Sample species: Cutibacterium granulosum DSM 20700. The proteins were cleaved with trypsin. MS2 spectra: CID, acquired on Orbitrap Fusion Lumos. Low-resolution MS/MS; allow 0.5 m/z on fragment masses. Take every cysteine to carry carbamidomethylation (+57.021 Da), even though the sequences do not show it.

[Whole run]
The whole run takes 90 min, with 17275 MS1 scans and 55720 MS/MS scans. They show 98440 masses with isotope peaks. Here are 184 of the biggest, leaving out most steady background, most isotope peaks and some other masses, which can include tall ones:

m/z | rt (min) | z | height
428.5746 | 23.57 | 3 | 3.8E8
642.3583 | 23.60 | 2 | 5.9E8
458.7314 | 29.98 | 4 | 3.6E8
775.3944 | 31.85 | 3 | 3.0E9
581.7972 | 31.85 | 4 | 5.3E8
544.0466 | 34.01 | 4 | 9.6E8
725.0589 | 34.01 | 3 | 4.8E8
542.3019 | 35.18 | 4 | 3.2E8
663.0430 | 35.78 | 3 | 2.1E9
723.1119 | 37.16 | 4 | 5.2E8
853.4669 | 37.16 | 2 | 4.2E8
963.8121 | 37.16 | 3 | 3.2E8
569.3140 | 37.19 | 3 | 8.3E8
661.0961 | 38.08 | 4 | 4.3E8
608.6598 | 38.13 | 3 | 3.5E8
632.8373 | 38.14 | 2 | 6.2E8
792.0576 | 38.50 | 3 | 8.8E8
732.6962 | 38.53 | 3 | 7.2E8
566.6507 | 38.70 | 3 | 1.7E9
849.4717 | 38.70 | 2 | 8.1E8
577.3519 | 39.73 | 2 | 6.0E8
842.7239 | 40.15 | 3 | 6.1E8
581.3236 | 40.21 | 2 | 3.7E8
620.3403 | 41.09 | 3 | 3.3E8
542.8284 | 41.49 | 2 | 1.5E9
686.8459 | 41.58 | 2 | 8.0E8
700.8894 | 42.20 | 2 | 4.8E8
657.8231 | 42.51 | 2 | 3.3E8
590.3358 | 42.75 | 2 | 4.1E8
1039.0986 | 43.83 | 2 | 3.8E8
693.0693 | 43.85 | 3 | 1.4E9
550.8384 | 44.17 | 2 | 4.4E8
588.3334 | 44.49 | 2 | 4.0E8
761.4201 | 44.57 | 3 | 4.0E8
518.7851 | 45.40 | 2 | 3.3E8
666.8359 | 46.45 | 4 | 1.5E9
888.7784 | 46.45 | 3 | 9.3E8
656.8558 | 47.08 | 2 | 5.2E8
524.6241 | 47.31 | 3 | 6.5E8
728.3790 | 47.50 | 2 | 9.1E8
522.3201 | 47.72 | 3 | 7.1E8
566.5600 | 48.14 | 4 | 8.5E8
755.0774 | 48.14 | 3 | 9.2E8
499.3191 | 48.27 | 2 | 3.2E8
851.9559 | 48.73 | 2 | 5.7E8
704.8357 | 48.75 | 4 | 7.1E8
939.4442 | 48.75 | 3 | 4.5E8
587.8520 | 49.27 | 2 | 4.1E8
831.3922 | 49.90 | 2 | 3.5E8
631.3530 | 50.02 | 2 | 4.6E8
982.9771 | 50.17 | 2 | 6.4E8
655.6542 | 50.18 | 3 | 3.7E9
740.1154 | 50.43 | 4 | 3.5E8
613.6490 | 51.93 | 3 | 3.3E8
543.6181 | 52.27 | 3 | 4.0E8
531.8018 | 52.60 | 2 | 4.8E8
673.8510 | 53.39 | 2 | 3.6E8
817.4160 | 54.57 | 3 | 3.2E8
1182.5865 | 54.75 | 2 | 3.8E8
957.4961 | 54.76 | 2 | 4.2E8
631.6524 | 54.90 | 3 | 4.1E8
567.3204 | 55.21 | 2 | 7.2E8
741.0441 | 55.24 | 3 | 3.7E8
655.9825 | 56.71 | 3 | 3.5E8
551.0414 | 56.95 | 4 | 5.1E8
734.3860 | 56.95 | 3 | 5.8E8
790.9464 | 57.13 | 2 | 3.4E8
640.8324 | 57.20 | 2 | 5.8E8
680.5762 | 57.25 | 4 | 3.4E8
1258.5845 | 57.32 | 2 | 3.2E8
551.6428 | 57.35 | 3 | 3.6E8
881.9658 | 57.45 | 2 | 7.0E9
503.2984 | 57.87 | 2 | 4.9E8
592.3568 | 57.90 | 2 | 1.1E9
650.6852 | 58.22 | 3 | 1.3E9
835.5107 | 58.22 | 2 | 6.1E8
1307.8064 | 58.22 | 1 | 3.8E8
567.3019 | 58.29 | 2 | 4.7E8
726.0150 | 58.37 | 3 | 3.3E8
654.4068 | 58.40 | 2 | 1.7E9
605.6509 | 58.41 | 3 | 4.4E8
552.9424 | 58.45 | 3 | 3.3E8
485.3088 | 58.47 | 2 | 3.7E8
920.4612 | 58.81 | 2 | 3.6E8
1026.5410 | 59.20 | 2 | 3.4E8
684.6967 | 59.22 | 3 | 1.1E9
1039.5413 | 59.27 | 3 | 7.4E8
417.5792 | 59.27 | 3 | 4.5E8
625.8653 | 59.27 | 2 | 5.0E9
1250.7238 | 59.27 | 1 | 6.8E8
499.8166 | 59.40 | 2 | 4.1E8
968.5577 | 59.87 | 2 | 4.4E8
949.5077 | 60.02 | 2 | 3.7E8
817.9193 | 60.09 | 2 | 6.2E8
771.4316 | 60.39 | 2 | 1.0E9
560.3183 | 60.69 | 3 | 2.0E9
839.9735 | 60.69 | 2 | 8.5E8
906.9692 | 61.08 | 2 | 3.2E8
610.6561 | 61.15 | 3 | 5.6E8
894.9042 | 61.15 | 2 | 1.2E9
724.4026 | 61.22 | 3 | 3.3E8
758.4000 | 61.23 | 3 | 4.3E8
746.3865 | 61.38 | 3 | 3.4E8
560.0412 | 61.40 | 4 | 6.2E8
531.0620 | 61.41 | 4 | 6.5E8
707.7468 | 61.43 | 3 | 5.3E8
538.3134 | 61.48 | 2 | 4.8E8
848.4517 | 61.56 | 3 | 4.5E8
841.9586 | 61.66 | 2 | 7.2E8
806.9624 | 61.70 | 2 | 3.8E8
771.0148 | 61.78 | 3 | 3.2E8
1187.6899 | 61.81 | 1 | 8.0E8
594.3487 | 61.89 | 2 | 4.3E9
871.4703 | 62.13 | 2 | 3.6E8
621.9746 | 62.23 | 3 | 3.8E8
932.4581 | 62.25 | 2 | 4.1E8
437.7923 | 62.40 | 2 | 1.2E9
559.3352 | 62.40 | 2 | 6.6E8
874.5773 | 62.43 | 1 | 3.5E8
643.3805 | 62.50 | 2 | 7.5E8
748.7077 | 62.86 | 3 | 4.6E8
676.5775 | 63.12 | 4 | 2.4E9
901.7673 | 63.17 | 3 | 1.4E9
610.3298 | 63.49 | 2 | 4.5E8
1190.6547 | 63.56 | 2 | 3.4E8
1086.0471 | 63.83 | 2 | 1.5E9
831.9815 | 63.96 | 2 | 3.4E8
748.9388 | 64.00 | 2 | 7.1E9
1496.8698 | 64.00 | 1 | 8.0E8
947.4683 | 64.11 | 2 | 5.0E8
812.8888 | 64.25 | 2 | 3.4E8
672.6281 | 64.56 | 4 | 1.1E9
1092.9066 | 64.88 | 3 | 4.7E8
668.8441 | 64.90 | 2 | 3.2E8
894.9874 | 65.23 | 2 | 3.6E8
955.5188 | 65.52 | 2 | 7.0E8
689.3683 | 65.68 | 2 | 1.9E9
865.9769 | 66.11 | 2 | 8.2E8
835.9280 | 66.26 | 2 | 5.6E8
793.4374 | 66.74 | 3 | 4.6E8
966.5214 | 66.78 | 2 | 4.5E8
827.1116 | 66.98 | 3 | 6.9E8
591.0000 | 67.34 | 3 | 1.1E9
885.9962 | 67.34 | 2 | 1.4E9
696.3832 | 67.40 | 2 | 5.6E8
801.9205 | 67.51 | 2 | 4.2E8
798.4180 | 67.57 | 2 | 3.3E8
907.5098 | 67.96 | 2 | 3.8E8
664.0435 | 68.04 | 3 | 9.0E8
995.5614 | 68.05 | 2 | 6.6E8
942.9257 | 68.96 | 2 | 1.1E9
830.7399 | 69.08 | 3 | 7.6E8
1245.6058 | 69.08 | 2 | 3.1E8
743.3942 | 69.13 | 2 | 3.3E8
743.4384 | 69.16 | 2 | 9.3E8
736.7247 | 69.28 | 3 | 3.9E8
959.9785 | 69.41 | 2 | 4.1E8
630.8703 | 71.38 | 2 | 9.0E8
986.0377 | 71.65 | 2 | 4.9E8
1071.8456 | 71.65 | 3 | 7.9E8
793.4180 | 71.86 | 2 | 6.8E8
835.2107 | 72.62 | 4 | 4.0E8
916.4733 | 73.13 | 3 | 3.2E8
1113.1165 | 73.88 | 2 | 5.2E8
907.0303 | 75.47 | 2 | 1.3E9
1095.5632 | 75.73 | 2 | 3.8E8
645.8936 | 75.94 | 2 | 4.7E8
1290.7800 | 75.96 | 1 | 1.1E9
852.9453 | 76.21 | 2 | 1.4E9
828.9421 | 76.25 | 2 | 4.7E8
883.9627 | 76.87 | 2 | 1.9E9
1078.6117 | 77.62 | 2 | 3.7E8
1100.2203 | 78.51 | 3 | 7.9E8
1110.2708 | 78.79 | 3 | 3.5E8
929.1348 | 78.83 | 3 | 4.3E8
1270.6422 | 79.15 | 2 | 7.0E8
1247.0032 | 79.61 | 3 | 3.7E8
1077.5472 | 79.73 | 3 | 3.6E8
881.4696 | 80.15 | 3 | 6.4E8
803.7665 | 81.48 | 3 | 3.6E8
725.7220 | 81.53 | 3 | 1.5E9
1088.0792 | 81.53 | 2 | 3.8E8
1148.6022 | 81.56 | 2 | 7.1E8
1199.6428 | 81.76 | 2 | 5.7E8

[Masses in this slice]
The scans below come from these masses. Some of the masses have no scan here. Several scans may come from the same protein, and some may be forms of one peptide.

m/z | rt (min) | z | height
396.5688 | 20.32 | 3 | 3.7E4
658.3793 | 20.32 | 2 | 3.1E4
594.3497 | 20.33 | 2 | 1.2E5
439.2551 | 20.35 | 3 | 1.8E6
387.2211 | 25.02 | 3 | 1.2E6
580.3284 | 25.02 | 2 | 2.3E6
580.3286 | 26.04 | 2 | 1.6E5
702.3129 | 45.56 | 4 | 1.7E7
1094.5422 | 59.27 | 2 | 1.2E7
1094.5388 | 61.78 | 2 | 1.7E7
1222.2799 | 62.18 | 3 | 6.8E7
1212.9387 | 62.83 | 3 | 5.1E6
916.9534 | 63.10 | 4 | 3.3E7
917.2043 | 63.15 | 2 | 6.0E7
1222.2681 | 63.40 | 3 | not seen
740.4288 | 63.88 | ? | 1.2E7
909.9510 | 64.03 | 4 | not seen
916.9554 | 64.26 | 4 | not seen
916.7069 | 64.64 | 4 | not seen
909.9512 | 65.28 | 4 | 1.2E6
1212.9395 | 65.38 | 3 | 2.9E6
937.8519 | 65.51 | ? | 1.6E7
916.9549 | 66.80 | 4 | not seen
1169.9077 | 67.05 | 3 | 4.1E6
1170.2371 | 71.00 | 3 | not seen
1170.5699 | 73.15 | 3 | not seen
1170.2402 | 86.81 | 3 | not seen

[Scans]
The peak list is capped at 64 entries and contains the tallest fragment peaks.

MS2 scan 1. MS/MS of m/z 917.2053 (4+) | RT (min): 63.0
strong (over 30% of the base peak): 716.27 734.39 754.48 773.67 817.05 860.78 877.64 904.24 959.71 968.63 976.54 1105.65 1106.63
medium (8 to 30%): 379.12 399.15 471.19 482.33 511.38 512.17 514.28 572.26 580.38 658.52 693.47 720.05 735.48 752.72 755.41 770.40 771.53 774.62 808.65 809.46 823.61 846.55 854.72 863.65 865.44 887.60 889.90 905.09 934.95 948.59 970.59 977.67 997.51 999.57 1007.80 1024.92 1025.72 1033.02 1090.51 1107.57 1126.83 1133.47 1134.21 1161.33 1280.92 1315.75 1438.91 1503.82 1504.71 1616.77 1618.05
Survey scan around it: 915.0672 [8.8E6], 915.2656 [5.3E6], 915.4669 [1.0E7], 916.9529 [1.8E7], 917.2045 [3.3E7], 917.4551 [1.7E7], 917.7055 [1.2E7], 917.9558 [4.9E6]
Peak identities: 1315.75 -> y(12); 658.52 -> y(12)++; 773.67 -> y(14)++ +DN(+0.98); 817.05 -> y(15)++ +S; 860.78 -> y(16)++ +S; 904.24 -> y(17)++ +S; 968.63 -> y(18)++ +E; 1024.92 -> y(19)++ +I; 1280.92 -> y(24)++; 934.95 -> y(26)+++ +IE; 514.28 -> b(5); 734.39 -> b(7) +GY; 976.54 -> b(9) +EI; 1105.65 -> b(10) +E; 1503.82 -> b(14); 1616.77 -> b(15) +L; 693.47 -> y(6)-H2O; 959.71 -> y(18)-H2O++; 716.27 -> y(13)++ or b(7)-H2O; 735.48 -> b(7) isotope; 977.67 -> b(9) isotope; 1106.63 -> b(10) isotope; 1504.71 -> b(14) isotope
Likeliest peptide: LAEVTGYEIEPADDLIESSSDN(+0.98)GAYITVHSAIKR picked at isotope +1
Confidence: 0.90

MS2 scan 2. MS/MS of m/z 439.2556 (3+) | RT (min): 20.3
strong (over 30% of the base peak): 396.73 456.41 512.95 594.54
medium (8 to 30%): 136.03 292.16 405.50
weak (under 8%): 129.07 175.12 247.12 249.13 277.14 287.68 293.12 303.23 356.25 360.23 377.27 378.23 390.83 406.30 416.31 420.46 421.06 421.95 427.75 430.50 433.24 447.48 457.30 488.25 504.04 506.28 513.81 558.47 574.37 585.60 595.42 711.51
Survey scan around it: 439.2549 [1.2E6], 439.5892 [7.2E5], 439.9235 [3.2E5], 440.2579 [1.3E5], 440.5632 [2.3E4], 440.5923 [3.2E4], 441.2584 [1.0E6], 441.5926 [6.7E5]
Peak identities: 416.31 -> y(3) +IKR; 711.51 -> y(6) +HSA; 356.25 -> y(6)++; 456.41 -> y(8)++ +TV; 512.95 -> y(9)++ +I; 594.54 -> y(10)++ +Y; 129.07 -> b(2) +GA; 292.16 -> b(3) +Y; 506.28 -> b(5) +IT; 377.27 -> a(4); 396.73 -> y(10)+++ or y(7)-H2O++; 405.50 -> y(7)++ or b(4); 136.03 -> imm. Y
Likeliest peptide: GAYITVHSAIKR
Confidence: 0.99

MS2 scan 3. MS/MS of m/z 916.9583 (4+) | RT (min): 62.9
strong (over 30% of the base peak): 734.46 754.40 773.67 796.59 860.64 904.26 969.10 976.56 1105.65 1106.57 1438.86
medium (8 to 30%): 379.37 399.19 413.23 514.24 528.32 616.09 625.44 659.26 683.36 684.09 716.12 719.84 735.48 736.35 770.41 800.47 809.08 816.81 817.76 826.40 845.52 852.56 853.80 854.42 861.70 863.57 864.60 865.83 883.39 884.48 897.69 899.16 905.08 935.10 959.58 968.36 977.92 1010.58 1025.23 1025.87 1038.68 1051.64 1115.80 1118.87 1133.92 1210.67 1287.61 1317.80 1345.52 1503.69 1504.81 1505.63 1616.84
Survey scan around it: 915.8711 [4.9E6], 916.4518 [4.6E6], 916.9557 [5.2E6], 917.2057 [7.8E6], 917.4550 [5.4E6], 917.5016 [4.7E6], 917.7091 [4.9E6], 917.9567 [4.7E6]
Peak identities: 773.67 -> y(14)++; 860.64 -> y(16)++ +SS; 904.26 -> y(17)++ +S; 1025.23 -> y(19)++ +IE; 684.09 -> y(19)+++; 854.42 -> y(24)+++; 1345.52 -> y(25)++ +E; 935.10 -> y(26)+++ +I; 977.92 -> y(27)+++ +E; 413.23 -> b(4); 514.24 -> b(5) +T; 734.46 -> b(7) +GY; 863.57 -> b(8) +E; 976.56 -> b(9) +I; 1105.65 -> b(10) +E; 1503.69 -> b(14); 1616.84 -> b(15) +L; 845.52 -> b(8)-H2O; 959.58 -> y(18)-H2O++ or b(9)-NH3; 1051.64 -> b(20)-H2O++ or y(29)+++; 735.48 -> b(7) isotope; 864.60 -> b(8) isotope; 1106.57 -> b(10) isotope; 1504.81 -> b(14) isotope
Likeliest peptide: LAEVTGYEIEPADDLIESSSDN(+0.98)GAYITVHSAIKR
Confidence: 0.45
Close rivals: none of these - 0.55

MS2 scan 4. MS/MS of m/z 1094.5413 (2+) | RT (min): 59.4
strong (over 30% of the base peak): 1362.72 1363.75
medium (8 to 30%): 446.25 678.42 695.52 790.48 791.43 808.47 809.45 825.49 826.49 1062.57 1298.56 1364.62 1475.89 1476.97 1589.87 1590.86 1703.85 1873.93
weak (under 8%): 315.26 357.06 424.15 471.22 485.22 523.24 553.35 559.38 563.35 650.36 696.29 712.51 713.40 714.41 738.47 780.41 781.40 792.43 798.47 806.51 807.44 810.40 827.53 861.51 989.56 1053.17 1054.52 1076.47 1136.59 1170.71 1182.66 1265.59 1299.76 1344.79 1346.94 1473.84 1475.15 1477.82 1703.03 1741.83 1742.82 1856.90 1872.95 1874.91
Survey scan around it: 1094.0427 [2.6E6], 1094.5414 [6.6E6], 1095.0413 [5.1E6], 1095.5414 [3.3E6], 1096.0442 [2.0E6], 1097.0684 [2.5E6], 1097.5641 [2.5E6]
Peak identities: 315.26 -> y(3) +PAK; 446.25 -> y(4) +M; 559.38 -> y(5) +I; 790.48 -> y(8) +GSS; 861.51 -> y(9) +A; 989.56 -> y(10) +Q; 1136.59 -> y(11) +M(+15.99); 1265.59 -> y(12) +E; 1362.72 -> y(13) +P; 1475.89 -> y(14) +L; 738.47 -> y(14)++; 1703.85 -> y(16) +IN(+0.98); 485.22 -> b(5); 713.40 -> b(7) +IN(+0.98); 826.49 -> b(8) +L; 1742.82 -> b(17); 1873.93 -> b(18) +M; 1344.79 -> y(13)-H2O; 695.52 -> b(7)-H2O; 808.47 -> b(8)-H2O; 1182.66 -> b(11)-NH3; 1856.90 -> b(18)-NH3; 798.47 -> a(8); 827.53 -> b(8) isotope; 1363.75 -> y(13) isotope; 1476.97 -> y(14) isotope; 1874.91 -> b(18) isotope
Likeliest peptide: AGLNEIN(+0.98)LPEM(+15.99)QAGSSIMPAK
Confidence: 0.70
Close rivals: AGLN(+0.98)EINLPEM(+15.99)QAGSSIMPAK - 0.25
These differ only in where the modification sits.

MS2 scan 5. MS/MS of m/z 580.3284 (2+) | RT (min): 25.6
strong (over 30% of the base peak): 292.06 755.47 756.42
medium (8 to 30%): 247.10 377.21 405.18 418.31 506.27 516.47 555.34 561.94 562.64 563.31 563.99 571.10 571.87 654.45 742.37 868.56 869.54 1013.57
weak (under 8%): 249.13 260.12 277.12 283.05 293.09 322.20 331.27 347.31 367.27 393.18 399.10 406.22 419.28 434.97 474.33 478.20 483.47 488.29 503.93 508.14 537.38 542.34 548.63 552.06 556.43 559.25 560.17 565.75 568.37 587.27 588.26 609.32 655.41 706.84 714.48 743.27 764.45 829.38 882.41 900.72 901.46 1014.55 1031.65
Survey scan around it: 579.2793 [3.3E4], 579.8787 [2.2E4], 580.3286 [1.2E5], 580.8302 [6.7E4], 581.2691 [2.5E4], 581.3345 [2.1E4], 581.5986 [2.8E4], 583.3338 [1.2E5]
Compared with scan 2, this peptide measures about 156.10 Da lighter. The peaks in common include scan 2's b(3) and b(5). Shifted by that mass, divided by the ion's charge: scan 2's y(3) to 260.12 (y(2) here), y(6) to 555.34 (y(5) here), y(10)++ to 516.47 (y(9)++ here).
Peak identities: 260.12 -> y(2) +IK; 331.27 -> y(3) +A; 418.31 -> y(4) +S; 555.34 -> y(5) +H; 654.45 -> y(6) +V; 755.47 -> y(7) +T; 868.56 -> y(8) +I; 1031.65 -> y(9) +Y; 516.47 -> y(9)++; 292.06 -> b(3) +GAY; 405.18 -> b(4) +I; 506.27 -> b(5) +T; 742.37 -> b(7) +VH; 829.38 -> b(8) +S; 1013.57 -> b(10) +AI; 537.38 -> y(5)-H2O; 488.29 -> b(5)-H2O; 587.27 -> b(6)-H2O; 882.41 -> b(9)-H2O; 377.21 -> a(4); 571.10 -> prec-H2O++; 406.22 -> b(4) isotope; 419.28 -> y(4) isotope; 556.43 -> y(5) isotope; 655.41 -> y(6) isotope; 743.27 -> b(7) isotope; 756.42 -> y(7) isotope; 869.54 -> y(8) isotope
Likeliest peptide: GAYITVHSAIK
Confidence: 0.99

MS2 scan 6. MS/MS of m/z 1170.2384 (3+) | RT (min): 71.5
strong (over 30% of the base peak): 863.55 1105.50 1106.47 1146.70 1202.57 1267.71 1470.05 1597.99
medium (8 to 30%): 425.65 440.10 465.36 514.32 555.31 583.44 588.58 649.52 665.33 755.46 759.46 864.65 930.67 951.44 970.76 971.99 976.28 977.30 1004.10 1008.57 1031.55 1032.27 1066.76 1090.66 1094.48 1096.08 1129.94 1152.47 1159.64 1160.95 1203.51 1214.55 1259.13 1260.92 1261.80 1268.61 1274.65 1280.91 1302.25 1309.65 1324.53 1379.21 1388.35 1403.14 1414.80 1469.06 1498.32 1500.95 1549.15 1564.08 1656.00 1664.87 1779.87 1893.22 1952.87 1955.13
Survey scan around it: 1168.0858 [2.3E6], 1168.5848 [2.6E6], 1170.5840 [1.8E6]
Against scan 5, this peptide measures about 2349.05 Da heavier. Recurring here: that scan's y(5), y(7) and y(9).
Peak identities: 555.31 -> y(5); 755.46 -> y(7) +TV; 1031.55 -> y(9) +YI; 1159.64 -> y(11) +GA; 1274.65 -> y(12) +N(+0.98); 1779.87 -> y(17); 1388.35 -> y(26)++; 1470.05 -> y(27)++ +Y; 1498.32 -> y(28)++ +G; 1549.15 -> y(29)++ +T; 1597.99 -> y(30)++ +V; 514.32 -> b(5); 863.55 -> b(8) +GYE; 1105.50 -> b(10) +IE; 1379.21 -> y(26)-H2O++; 1202.57 -> b(11) or y(23)++; 864.65 -> b(8) isotope; 1106.47 -> b(10) isotope
Likeliest peptide: LAEVTGYEIEPADDLIESSSDN(+0.98)GAYITVHSAIK
Confidence: 0.80
Close rivals: none of these - 0.20

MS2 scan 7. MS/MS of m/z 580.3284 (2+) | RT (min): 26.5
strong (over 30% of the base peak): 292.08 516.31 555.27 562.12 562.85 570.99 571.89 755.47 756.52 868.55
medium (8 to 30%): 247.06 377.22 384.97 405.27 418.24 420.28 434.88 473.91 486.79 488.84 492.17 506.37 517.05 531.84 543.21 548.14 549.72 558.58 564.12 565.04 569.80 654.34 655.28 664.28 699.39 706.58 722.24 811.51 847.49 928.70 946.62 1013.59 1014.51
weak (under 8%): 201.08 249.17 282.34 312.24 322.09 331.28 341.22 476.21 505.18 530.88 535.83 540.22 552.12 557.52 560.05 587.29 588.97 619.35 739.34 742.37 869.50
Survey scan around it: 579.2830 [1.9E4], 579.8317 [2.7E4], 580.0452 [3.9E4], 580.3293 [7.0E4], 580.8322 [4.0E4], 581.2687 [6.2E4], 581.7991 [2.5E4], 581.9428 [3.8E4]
Same precursor as scan 5. The peaks in common include scan 5's b(10), y(3), y(4), y(5), y(6), y(7), y(8) and y(9)++.
Peak identities: 331.28 -> y(3) +AIK; 418.24 -> y(4) +S; 555.27 -> y(5) +H; 654.34 -> y(6) +V; 755.47 -> y(7) +T; 868.55 -> y(8) +I; 434.88 -> y(8)++; 516.31 -> y(9)++ +Y; 292.08 -> b(3) +GAY; 405.27 -> b(4) +I; 506.37 -> b(5) +T; 742.37 -> b(7) +VH; 1013.59 -> b(10) +SAI; 587.29 -> b(6)-H2O; 811.51 -> b(8)-H2O; 377.22 -> a(4); 570.99 -> prec-H2O++; 655.28 -> y(6) isotope; 756.52 -> y(7) isotope; 869.50 -> y(8) isotope; 1014.51 -> b(10) isotope
Likeliest peptide: GAYITVHSAIK
Confidence: 0.99

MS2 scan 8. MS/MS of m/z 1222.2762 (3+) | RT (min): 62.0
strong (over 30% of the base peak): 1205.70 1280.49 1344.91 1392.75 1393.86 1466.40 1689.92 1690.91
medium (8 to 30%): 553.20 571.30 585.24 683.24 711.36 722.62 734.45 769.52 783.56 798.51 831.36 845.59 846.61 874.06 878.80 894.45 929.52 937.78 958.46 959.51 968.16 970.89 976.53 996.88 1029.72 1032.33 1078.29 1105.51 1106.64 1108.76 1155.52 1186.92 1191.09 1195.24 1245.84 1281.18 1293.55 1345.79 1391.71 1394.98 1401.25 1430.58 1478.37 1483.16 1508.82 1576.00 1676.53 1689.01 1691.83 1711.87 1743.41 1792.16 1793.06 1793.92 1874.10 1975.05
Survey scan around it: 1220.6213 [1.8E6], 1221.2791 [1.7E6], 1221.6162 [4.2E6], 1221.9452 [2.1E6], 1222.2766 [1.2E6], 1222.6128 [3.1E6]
Peak identities: 711.36 -> y(6); 1430.58 -> y(13); 1280.49 -> y(24)++; 1344.91 -> y(25)++ +E; 1466.40 -> y(27)++ +EI; 1032.33 -> y(28)+++ +Y; 1676.53 -> y(31)++ +VTG; 571.30 -> b(6); 734.45 -> b(7) +Y; 976.53 -> b(9) +EI; 1105.51 -> b(10) +E; 894.45 -> y(8)-NH3; 1392.75 -> y(26)-H2O++; 958.46 -> b(9)-H2O; 1711.87 -> b(16)-H2O; 1195.24 -> b(23)-H2O++; 553.20 -> b(6)-H2O or b(10)++; 1106.64 -> b(10) isotope
Likeliest peptide: LAEVTGYEIEPADDLIESSSDN(+0.98)GAYITVHSAIKR
Confidence: 0.55
Close rivals: LAEVTGYEIEPADDLIESSSDNGAYITVHSAIKR picked at isotope +1 - 0.20; none of these - 0.25
A deamidated peptide is hard to tell from a heavier isotope of the unmodified one.

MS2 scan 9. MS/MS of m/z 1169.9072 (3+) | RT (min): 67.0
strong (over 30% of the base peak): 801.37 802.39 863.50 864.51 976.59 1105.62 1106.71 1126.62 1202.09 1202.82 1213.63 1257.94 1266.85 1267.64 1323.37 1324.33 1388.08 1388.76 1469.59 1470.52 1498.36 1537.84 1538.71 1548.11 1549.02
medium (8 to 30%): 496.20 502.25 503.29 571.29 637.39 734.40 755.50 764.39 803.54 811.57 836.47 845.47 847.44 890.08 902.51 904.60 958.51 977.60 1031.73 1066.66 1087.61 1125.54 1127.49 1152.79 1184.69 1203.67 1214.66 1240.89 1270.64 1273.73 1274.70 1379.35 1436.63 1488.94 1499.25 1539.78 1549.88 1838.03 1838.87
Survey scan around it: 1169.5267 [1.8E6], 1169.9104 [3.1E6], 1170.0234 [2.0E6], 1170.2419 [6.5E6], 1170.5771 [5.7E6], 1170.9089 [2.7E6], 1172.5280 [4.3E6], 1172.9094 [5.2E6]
Peak identities: 755.50 -> y(7); 1031.73 -> y(9) +YI; 890.08 -> y(17)++; 1202.09 -> y(23)++; 1266.85 -> y(24)++ +E; 1323.37 -> y(25)++ +I; 1388.08 -> y(26)++ +E; 1469.59 -> y(27)++ +Y; 1548.11 -> y(29)++ +TG; 571.29 -> b(6); 734.40 -> b(7) +Y; 863.50 -> b(8) +E; 976.59 -> b(9) +I; 1105.62 -> b(10) +E; 1488.94 -> y(28)-H2O++; 845.47 -> b(8)-H2O; 958.51 -> b(9)-H2O; 1087.61 -> b(10)-H2O; 1184.69 -> b(11)-H2O; 1273.73 -> y(12) or b(12); 1388.76 -> y(13) or b(13); 864.51 -> b(8) isotope; 977.60 -> b(9) isotope; 1106.71 -> b(10) isotope
Likeliest peptide: LAEVTGYEIEPADDLIESSSDNGAYITVHSAIK
Confidence: 0.90

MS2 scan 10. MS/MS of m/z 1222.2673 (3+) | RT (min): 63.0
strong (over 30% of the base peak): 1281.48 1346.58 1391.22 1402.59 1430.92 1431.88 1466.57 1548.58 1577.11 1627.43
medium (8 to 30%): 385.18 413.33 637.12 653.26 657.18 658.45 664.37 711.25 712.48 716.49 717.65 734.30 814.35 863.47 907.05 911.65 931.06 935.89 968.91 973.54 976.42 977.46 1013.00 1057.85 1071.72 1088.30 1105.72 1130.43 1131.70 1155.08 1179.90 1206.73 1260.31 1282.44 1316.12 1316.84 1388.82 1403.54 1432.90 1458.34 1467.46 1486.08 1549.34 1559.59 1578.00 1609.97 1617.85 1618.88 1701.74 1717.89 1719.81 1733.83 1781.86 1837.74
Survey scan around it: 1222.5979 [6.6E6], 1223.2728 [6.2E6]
Peak identities: 911.65 -> y(8); 658.45 -> y(12)++; 1430.92 -> y(13) +N(+0.98); 1719.81 -> y(16) +SSD; 968.91 -> y(18)++ +ES; 1466.57 -> y(27)++; 413.33 -> b(4); 734.30 -> b(7) +TGY; 863.47 -> b(8) +E; 976.42 -> b(9) +I; 1105.72 -> b(10) +E; 1388.82 -> b(13) +PAD; 973.54 -> b(18)++; 977.46 -> b(9) isotope
Likeliest peptide: LAEVTGYEIEPADDLIESSSDN(+0.98)GAYITVHSAIKR
Confidence: 0.40
Close rivals: none of these - 0.60

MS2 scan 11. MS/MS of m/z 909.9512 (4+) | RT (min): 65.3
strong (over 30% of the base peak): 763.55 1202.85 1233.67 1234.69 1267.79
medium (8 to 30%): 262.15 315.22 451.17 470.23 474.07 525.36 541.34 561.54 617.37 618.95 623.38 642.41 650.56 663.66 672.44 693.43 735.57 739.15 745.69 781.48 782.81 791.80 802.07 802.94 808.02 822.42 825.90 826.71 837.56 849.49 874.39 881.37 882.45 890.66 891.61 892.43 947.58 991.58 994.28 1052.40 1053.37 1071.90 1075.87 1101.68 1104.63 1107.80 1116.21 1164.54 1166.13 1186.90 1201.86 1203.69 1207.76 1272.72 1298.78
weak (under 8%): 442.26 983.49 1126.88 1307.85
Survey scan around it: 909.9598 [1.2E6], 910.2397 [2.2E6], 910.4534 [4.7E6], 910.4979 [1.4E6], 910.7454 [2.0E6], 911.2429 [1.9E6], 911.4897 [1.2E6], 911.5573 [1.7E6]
Peak identities: 739.15 -> y(14)++; 825.90 -> y(16)++ +SS; 890.66 -> y(17)++ +E; 1202.85 -> y(23)++; 442.26 -> b(4); 541.34 -> b(5) +V; 642.41 -> b(6) +T; 991.58 -> b(9) +GYE; 1104.63 -> b(10) +I; 1233.67 -> b(11) +E; 617.37 -> b(11)++; 994.28 -> b(18)++
Likeliest peptide: KLAEVTGYEIEPADDLIESSSDN(+0.98)GAYITVHSAIK
Confidence: 0.65
Close rivals: none of these - 0.35

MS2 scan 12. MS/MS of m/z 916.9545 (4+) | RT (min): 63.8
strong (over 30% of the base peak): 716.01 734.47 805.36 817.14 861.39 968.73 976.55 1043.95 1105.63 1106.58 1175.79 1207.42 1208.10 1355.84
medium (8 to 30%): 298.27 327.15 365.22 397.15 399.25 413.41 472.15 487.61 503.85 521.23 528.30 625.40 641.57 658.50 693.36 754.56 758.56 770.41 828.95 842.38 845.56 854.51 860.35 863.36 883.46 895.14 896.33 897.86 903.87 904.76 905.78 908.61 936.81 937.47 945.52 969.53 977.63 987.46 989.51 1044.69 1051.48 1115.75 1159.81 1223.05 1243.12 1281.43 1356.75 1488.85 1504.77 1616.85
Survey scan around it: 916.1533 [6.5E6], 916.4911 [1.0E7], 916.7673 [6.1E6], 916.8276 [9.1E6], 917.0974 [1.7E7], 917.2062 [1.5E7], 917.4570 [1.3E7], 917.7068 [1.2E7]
Against scan 9, this peptide measures about 157.09 Da heavier. Shared peaks include that scan's b(7), b(8), b(9) and b(10). Moved by the same mass, divided by the ion's charge: that scan's y(17)++ to 968.73 (y(18)++ here).
Peak identities: 658.50 -> y(12)++; 716.01 -> y(13)++ +N(+0.98); 817.14 -> y(15)++ +SD; 968.73 -> y(18)++ +ESS; 413.41 -> b(4); 734.47 -> b(7) +TGY; 863.36 -> b(8) +E; 976.55 -> b(9) +I; 1105.63 -> b(10) +E; 1616.85 -> b(15); 1175.79 -> b(22)++; 895.14 -> y(17)-H2O++; 845.56 -> b(8)-H2O; 1051.48 -> y(29)+++ or b(20)-H2O++; 977.63 -> b(9) isotope; 1106.58 -> b(10) isotope
Likeliest peptide: LAEVTGYEIEPADDLIESSSDN(+0.98)GAYITVHSAIKR
Confidence: 0.85
Close rivals: none of these - 0.15

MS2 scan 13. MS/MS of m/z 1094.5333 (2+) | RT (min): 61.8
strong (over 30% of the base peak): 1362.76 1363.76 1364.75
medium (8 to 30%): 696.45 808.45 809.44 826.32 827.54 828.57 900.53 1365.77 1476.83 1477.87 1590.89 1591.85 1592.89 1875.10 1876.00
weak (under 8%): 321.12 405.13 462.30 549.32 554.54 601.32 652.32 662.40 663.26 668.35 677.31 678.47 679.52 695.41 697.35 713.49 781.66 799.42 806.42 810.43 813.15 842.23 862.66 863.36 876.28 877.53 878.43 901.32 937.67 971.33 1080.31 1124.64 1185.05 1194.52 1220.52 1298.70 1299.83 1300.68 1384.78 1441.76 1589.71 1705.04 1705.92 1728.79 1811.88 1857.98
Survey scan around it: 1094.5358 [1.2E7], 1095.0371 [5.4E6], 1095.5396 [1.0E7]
Peak identities: 462.30 -> y(4); 662.40 -> y(6) +SI; 806.42 -> y(8) +GS; 877.53 -> y(9) +A; 1362.76 -> y(13); 1589.71 -> y(15) +NL; 713.49 -> b(7); 826.32 -> b(8) +L; 695.41 -> b(7)-H2O; 696.45 -> b(7)-NH3; 808.45 -> b(8)-H2O; 809.44 -> b(8)-NH3; 697.35 -> b(7)-NH3 isotope; 810.43 -> b(8)-NH3 isotope
Likeliest peptide: AGLN(+0.98)EINLPEMQAGSSIM(+15.99)PAK
Confidence: 0.45
Close rivals: AGLNEIN(+0.98)LPEMQAGSSIM(+15.99)PAK - 0.35; none of these - 0.20
These differ only in where the modification sits.

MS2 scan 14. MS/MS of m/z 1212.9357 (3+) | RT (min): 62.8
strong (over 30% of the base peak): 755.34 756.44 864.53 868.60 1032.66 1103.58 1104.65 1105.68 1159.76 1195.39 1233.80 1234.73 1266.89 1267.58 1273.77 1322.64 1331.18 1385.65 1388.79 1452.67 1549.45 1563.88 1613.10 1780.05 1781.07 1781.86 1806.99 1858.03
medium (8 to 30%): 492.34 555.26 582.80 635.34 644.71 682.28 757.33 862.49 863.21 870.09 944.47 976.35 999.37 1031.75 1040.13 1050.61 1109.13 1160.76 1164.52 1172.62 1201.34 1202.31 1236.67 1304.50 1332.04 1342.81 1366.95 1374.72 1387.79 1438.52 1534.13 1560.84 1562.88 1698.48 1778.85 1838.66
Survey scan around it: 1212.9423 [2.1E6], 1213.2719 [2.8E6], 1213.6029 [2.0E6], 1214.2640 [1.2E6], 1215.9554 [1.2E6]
Peak identities: 555.26 -> y(5); 755.34 -> y(7) +TV; 868.60 -> y(8) +I; 1031.75 -> y(9) +Y; 1159.76 -> y(11) +GA; 1273.77 -> y(12) +N; 1388.79 -> y(13) +D; 1562.88 -> y(15) +SS; 1778.85 -> y(17) +ES; 1202.31 -> y(23)++; 1266.89 -> y(24)++ +E; 1387.79 -> y(26)++ +EI; 1032.66 -> y(29)+++ +TGY; 862.49 -> b(8); 1233.80 -> b(11) +EIE; 1858.03 -> b(17); 1267.58 -> b(24)++; 1160.76 -> y(11) isotope
Likeliest peptide: KLAEVTGYEIEPADDLIESSSDNGAYITVHSAIK picked at isotope +1
Confidence: 0.25
Close rivals: KLAEVTGYEIEPADDLIESSSDN(+0.98)GAYITVHSAIK - 0.20; none of these - 0.55
A deamidated peptide is hard to tell from a heavier isotope of the unmodified one.

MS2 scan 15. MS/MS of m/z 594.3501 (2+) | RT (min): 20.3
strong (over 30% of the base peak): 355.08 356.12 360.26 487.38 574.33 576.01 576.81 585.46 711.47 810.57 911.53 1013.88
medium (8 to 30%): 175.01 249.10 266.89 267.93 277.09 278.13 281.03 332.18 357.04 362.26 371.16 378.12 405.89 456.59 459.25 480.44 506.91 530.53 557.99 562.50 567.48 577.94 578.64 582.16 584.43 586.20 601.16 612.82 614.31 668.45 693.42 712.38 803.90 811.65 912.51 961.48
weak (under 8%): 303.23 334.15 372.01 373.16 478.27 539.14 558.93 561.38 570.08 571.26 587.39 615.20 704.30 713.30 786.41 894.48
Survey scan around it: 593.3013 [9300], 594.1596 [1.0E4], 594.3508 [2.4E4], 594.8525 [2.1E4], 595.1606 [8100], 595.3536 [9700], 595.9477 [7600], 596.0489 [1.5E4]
Compared with scan 2, this peptide measures about 128.06 Da lighter. The two peak together, so the shorter may have broken off the longer in the ion source. Recurring here: scan 2's y(6), y(6)++ and y(8)++. Moved by the same mass: that scan's b(5) to 378.12 (b(3) here).
Peak identities: 175.01 -> y(1) +R; 303.23 -> y(2) +K; 487.38 -> y(4) +AI; 574.33 -> y(5) +S; 711.47 -> y(6) +H; 356.12 -> y(6)++; 810.57 -> y(7) +V; 405.89 -> y(7)++; 911.53 -> y(8) +T; 456.59 -> y(8)++; 277.09 -> b(2) +YI; 378.12 -> b(3) +T; 614.31 -> b(5) +VH; 693.42 -> y(6)-H2O; 894.48 -> y(8)-NH3; 360.26 -> b(3)-H2O; 459.25 -> b(4)-H2O; 249.10 -> a(2); 585.46 -> prec-H2O++; 615.20 -> b(5) isotope; 712.38 -> y(6) isotope; 811.65 -> y(7) isotope; 912.51 -> y(8) isotope
Likeliest peptide: YITVHSAIKR
Confidence: 0.99

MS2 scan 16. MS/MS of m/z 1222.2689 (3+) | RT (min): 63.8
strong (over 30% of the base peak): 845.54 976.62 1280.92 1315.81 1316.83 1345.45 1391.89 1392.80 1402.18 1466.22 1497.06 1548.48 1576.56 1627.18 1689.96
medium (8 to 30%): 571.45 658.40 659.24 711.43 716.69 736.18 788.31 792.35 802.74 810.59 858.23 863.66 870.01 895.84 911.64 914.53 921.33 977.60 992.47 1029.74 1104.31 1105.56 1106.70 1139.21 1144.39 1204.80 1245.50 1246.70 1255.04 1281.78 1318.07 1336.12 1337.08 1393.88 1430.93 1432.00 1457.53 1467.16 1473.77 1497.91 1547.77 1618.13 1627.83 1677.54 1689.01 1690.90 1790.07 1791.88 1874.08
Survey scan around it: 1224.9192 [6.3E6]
The same neutral mass as scan 12, in a different charge state and at about the same time. Recurring here: that scan's b(8), b(9), b(10) and y(12)++.
Peak identities: 711.43 -> y(6); 810.59 -> y(7) +V; 911.64 -> y(8) +T; 1315.81 -> y(12); 658.40 -> y(12)++; 1430.93 -> y(13) +N(+0.98); 1139.21 -> y(21)++; 1280.92 -> y(24)++ +PAD; 1345.45 -> y(25)++ +E; 1402.18 -> y(26)++ +I; 1466.22 -> y(27)++ +E; 1547.77 -> y(28)++ +Y; 1576.56 -> y(29)++ +G; 1627.18 -> y(30)++ +T; 571.45 -> b(6); 863.66 -> b(8) +YE; 976.62 -> b(9) +I; 1105.56 -> b(10) +E; 1392.80 -> y(26)-H2O++; 1457.53 -> y(27)-H2O++; 845.54 -> b(8)-H2O; 921.33 -> b(17)-H2O++; 977.60 -> b(9) isotope; 1316.83 -> y(12) isotope; 1432.00 -> y(13) isotope
Likeliest peptide: LAEVTGYEIEPADDLIESSSDN(+0.98)GAYITVHSAIKR
Confidence: 0.85
Close rivals: none of these - 0.15

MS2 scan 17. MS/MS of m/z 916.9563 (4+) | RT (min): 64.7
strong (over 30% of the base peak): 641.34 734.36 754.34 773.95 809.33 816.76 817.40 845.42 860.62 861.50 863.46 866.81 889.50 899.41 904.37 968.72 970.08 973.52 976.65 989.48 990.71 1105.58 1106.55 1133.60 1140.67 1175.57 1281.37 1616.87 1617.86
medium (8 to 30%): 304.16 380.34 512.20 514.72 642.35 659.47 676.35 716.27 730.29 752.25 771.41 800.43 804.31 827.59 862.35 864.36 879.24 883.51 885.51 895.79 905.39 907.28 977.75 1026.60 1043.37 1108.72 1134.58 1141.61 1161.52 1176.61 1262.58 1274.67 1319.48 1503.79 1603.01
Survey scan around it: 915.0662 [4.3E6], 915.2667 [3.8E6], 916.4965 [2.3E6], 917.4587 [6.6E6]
Peak identities: 860.62 -> y(16)++; 904.37 -> y(17)++ +S; 968.72 -> y(18)++ +E; 734.36 -> b(7); 863.46 -> b(8) +E; 976.65 -> b(9) +I; 1105.58 -> b(10) +E; 1503.79 -> b(14); 1616.87 -> b(15) +L; 973.52 -> b(18)++ +IES; 1175.57 -> b(22)++; 845.42 -> b(8)-H2O; 864.36 -> b(8) isotope; 977.75 -> b(9) isotope; 1106.55 -> b(10) isotope
Likeliest peptide: LAEVTGYEIEPADDLIESSSDN(+0.98)GAYITVHSAIKR
Confidence: 0.40
Close rivals: none of these - 0.60

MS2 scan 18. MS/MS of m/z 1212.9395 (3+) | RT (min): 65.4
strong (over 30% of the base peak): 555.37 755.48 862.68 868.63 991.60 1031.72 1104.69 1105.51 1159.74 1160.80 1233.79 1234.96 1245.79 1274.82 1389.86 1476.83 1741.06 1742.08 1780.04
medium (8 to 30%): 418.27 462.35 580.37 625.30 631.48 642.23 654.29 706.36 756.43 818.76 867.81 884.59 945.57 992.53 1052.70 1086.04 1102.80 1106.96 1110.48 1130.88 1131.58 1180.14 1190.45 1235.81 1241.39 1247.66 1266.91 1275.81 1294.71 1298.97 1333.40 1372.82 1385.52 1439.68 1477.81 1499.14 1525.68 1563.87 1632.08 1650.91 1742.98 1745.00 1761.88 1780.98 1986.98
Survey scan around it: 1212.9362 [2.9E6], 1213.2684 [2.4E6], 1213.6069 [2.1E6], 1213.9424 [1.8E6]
Against scan 5, this peptide measures about 2477.15 Da heavier. Recurring here: scan 5's y(4), y(5), y(7), y(8) and y(9).
Peak identities: 418.27 -> y(4); 555.37 -> y(5) +H; 755.48 -> y(7) +TV; 868.63 -> y(8) +I; 1031.72 -> y(9) +Y; 1102.80 -> y(10) +A; 1159.74 -> y(11) +G; 580.37 -> y(11)++; 1274.82 -> y(12) +N(+0.98); 1389.86 -> y(13) +D; 1476.83 -> y(14) +S; 1563.87 -> y(15) +S; 1650.91 -> y(16) +S; 1780.04 -> y(17) +E; 862.68 -> b(8); 991.60 -> b(9) +E; 1104.69 -> b(10) +I; 1233.79 -> b(11) +E; 1745.00 -> b(16); 1986.98 -> b(18) +IE; 1385.52 -> b(26)++; 1372.82 -> y(13)-NH3; 1294.71 -> b(25)-H2O++; 756.43 -> y(7) isotope; 992.53 -> b(9) isotope; 1160.80 -> y(11) isotope; 1275.81 -> y(12) isotope; 1477.81 -> y(14) isotope; 1780.98 -> y(17) isotope
Likeliest peptide: KLAEVTGYEIEPADDLIESSSDN(+0.98)GAYITVHSAIK
Confidence: 0.98

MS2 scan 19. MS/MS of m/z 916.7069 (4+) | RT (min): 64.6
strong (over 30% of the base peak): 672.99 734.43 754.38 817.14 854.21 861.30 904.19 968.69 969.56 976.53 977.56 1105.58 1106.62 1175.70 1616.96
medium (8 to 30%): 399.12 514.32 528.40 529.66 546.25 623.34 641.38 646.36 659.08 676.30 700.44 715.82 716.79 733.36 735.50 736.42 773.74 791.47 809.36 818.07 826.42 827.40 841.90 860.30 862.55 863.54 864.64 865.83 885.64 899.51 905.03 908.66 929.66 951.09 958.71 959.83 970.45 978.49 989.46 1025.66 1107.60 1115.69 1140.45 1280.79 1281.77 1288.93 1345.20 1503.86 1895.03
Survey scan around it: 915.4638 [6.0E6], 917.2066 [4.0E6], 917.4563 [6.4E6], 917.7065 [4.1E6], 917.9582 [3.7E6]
Relative to scan 16, this peptide measures about 0.99 Da lighter. The peaks in common include that scan's b(8), b(9) and b(10).
Peak identities: 860.30 -> y(16)++; 854.21 -> y(24)+++; 514.32 -> b(5); 734.43 -> b(7) +GY; 863.54 -> b(8) +E; 976.53 -> b(9) +I; 1105.58 -> b(10) +E; 1503.86 -> b(14); 1616.96 -> b(15) +L; 977.56 -> b(9) isotope; 1106.62 -> b(10) isotope
Likeliest peptide: LAEVTGYEIEPADDLIESSSDNGAYITVHSAIKR
Confidence: 0.90

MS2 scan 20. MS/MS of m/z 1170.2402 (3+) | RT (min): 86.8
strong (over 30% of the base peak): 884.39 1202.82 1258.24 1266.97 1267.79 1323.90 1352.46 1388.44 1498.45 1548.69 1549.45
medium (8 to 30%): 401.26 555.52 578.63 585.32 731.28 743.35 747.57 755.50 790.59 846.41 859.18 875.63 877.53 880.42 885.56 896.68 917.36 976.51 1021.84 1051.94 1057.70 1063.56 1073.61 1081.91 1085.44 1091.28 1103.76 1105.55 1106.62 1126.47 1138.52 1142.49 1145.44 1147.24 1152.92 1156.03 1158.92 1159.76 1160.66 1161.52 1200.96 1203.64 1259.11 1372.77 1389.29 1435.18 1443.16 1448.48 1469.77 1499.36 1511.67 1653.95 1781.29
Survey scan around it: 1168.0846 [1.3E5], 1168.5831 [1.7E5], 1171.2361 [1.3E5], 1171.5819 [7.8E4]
Against scan 9, the neutral mass is about 1.00 Da heavier. The peaks in common include scan 9's b(9), b(10), y(7), y(24)++, y(26)++ and y(27)++.
Peak identities: 755.50 -> y(7); 1202.82 -> y(23)++; 1266.97 -> y(24)++ +E; 1323.90 -> y(25)++ +I; 1388.44 -> y(26)++ +E; 1469.77 -> y(27)++ +Y; 1498.45 -> y(28)++ +G; 1548.69 -> y(29)++ +T; 976.51 -> b(9); 1105.55 -> b(10) +E; 401.26 -> y(4)-NH3; 1372.77 -> y(13)-NH3; 1258.24 -> y(24)-H2O++; 1653.95 -> y(31)-H2O++
Likeliest peptide: LAEVTGYEIEPADDLIESSSDN(+0.98)GAYITVHSAIK
Confidence: 0.50
Close rivals: none of these - 0.50

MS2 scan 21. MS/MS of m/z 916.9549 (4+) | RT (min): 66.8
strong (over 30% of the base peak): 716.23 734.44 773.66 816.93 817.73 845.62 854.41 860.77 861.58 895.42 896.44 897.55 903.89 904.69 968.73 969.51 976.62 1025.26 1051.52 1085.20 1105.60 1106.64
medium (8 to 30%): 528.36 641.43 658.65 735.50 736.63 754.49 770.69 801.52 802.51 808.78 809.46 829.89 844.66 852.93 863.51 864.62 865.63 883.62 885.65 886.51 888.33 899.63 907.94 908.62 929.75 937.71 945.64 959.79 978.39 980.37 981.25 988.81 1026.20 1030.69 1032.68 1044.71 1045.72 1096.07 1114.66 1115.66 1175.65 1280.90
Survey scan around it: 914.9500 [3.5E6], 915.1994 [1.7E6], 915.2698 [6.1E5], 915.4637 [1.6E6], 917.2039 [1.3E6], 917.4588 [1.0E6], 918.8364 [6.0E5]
Peak identities: 658.65 -> y(12)++; 773.66 -> y(14)++ +DN(+0.98); 816.93 -> y(15)++ +S; 860.77 -> y(16)++ +S; 903.89 -> y(17)++ +S; 968.73 -> y(18)++ +E; 1025.26 -> y(19)++ +I; 1280.90 -> y(24)++; 854.41 -> y(24)+++; 1085.20 -> y(30)+++; 734.44 -> b(7); 863.51 -> b(8) +E; 976.62 -> b(9) +I; 1105.60 -> b(10) +E; 1175.65 -> b(22)++; 1051.52 -> y(29)+++ or b(20)-H2O++; 735.50 -> b(7) isotope; 1106.64 -> b(10) isotope
Likeliest peptide: LAEVTGYEIEPADDLIESSSDN(+0.98)GAYITVHSAIKR
Confidence: 0.40
Close rivals: none of these - 0.60

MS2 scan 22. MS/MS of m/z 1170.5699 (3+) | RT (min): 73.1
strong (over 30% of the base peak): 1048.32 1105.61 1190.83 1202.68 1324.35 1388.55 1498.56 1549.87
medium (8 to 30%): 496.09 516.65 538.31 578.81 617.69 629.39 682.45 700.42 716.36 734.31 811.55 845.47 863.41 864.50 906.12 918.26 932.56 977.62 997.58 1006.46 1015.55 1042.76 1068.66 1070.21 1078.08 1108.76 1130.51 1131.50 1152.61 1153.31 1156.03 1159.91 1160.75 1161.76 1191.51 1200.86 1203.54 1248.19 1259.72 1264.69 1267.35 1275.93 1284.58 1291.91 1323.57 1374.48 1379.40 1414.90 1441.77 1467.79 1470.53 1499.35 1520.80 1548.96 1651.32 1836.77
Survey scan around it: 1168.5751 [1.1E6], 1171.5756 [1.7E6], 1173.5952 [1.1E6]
Peak identities: 1267.35 -> y(24)++; 1323.57 -> y(25)++ +I; 1498.56 -> y(28)++ +GYE; 1548.96 -> y(29)++ +T; 734.31 -> b(7); 863.41 -> b(8) +E; 1105.61 -> b(10) +IE; 538.31 -> y(5)-NH3; 716.36 -> b(7)-H2O; 845.47 -> b(8)-H2O or y(24)+++; 1202.68 -> b(11) or y(23)++; 1388.55 -> b(13) or y(26)++
Likeliest peptide: LAEVTGYEIEPADDLIESSSDN(+0.98)GAYITVHSAIK picked at isotope +1
Confidence: 0.35
Close rivals: none of these - 0.65

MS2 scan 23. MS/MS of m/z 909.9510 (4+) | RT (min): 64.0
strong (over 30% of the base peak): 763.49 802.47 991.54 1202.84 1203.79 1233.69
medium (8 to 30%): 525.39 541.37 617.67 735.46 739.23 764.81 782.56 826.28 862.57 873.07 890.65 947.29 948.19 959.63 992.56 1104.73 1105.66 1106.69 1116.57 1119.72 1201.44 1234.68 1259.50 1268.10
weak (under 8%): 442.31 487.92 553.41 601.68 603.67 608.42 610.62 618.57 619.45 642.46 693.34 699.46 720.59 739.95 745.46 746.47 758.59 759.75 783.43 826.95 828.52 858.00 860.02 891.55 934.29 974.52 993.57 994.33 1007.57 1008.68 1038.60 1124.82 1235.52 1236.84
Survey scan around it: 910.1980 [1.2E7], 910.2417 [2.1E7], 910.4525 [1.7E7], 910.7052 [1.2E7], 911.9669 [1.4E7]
Same neutral mass as scan 18, at another charge. Recurring here: scan 18's b(8), b(9), b(10) and b(11).
Peak identities: 782.56 -> y(15)++; 890.65 -> y(17)++ +ES; 947.29 -> y(18)++ +I; 1202.84 -> y(23)++; 802.47 -> y(23)+++; 442.31 -> b(4); 541.37 -> b(5) +V; 642.46 -> b(6) +T; 699.46 -> b(7) +G; 862.57 -> b(8) +Y; 991.54 -> b(9) +E; 1104.73 -> b(10) +I; 1233.69 -> b(11) +E; 617.67 -> b(11)++; 873.07 -> b(16)++; 1124.82 -> b(21)++; 1268.10 -> b(24)++ +DN(+0.98)G; 992.56 -> b(9) isotope; 1105.66 -> b(10) isotope; 1234.68 -> b(11) isotope
Likeliest peptide: KLAEVTGYEIEPADDLIESSSDN(+0.98)GAYITVHSAIK
Confidence: 0.80
Close rivals: none of these - 0.20

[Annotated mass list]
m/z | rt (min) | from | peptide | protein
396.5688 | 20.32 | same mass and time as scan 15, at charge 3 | YITVHSAIKR | aspA
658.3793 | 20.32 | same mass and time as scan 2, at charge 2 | GAYITVHSAIKR | aspA
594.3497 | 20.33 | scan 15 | YITVHSAIKR | aspA
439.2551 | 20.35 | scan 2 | GAYITVHSAIKR | aspA
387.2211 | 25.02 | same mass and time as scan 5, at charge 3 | GAYITVHSAIK | aspA
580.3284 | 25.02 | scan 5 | GAYITVHSAIK | aspA
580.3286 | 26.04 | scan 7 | GAYITVHSAIK | aspA
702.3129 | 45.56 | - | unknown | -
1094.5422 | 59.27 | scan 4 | AGLNEIN(+0.98)LPEM(+15.99)QAGSSIMPAK (site uncertain) | aspA
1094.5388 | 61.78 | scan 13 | AGLN(+0.98)EINLPEMQAGSSIM(+15.99)PAK (site uncertain) | aspA
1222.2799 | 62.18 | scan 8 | LAEVTGYEIEPADDLIESSSDN(+0.98)GAYITVHSAIKR (uncertain) | aspA, if the peptide is right
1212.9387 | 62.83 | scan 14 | KLAEVTGYEIEPADDLIESSSDNGAYITVHSAIK picked at isotope +1 (only a guess) | aspA, if the peptide is right
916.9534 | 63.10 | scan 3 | LAEVTGYEIEPADDLIESSSDN(+0.98)GAYITVHSAIKR (only a guess) | aspA, if the peptide is right
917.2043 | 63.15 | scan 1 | LAEVTGYEIEPADDLIESSSDN(+0.98)GAYITVHSAIKR picked at isotope +1 | aspA
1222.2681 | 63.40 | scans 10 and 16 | LAEVTGYEIEPADDLIESSSDN(+0.98)GAYITVHSAIKR | aspA
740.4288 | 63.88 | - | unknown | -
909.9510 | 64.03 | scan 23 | KLAEVTGYEIEPADDLIESSSDN(+0.98)GAYITVHSAIK (uncertain) | aspA, if the peptide is right
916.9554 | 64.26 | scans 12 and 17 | LAEVTGYEIEPADDLIESSSDN(+0.98)GAYITVHSAIKR | aspA
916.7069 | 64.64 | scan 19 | LAEVTGYEIEPADDLIESSSDNGAYITVHSAIKR | aspA
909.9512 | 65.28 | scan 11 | KLAEVTGYEIEPADDLIESSSDN(+0.98)GAYITVHSAIK (uncertain) | aspA, if the peptide is right
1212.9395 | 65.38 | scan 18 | KLAEVTGYEIEPADDLIESSSDN(+0.98)GAYITVHSAIK | aspA
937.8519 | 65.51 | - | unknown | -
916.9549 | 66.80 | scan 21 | LAEVTGYEIEPADDLIESSSDN(+0.98)GAYITVHSAIKR (only a guess) | aspA, if the peptide is right
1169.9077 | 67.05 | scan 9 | LAEVTGYEIEPADDLIESSSDNGAYITVHSAIK | aspA
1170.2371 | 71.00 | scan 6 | LAEVTGYEIEPADDLIESSSDN(+0.98)GAYITVHSAIK (uncertain) | aspA, if the peptide is right
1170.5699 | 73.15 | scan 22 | LAEVTGYEIEPADDLIESSSDN(+0.98)GAYITVHSAIK picked at isotope +1 (only a guess) | aspA, if the peptide is right
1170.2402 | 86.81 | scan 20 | LAEVTGYEIEPADDLIESSSDN(+0.98)GAYITVHSAIK (uncertain) | aspA, if the peptide is right

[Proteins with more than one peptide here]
- Scans 1, 2, 4, 5, 7, 9, 12, 13, 15, 16, 18 and 19: 7 peptides of Aspartate ammonia-lyase (aspA, U1EXG3). These scans cover residues 163-197 and 218-238 of its 407 residues. Scans 3, 6, 8, 10, 11, 14, 17, 20, 21, 22 and 23 may belong here too.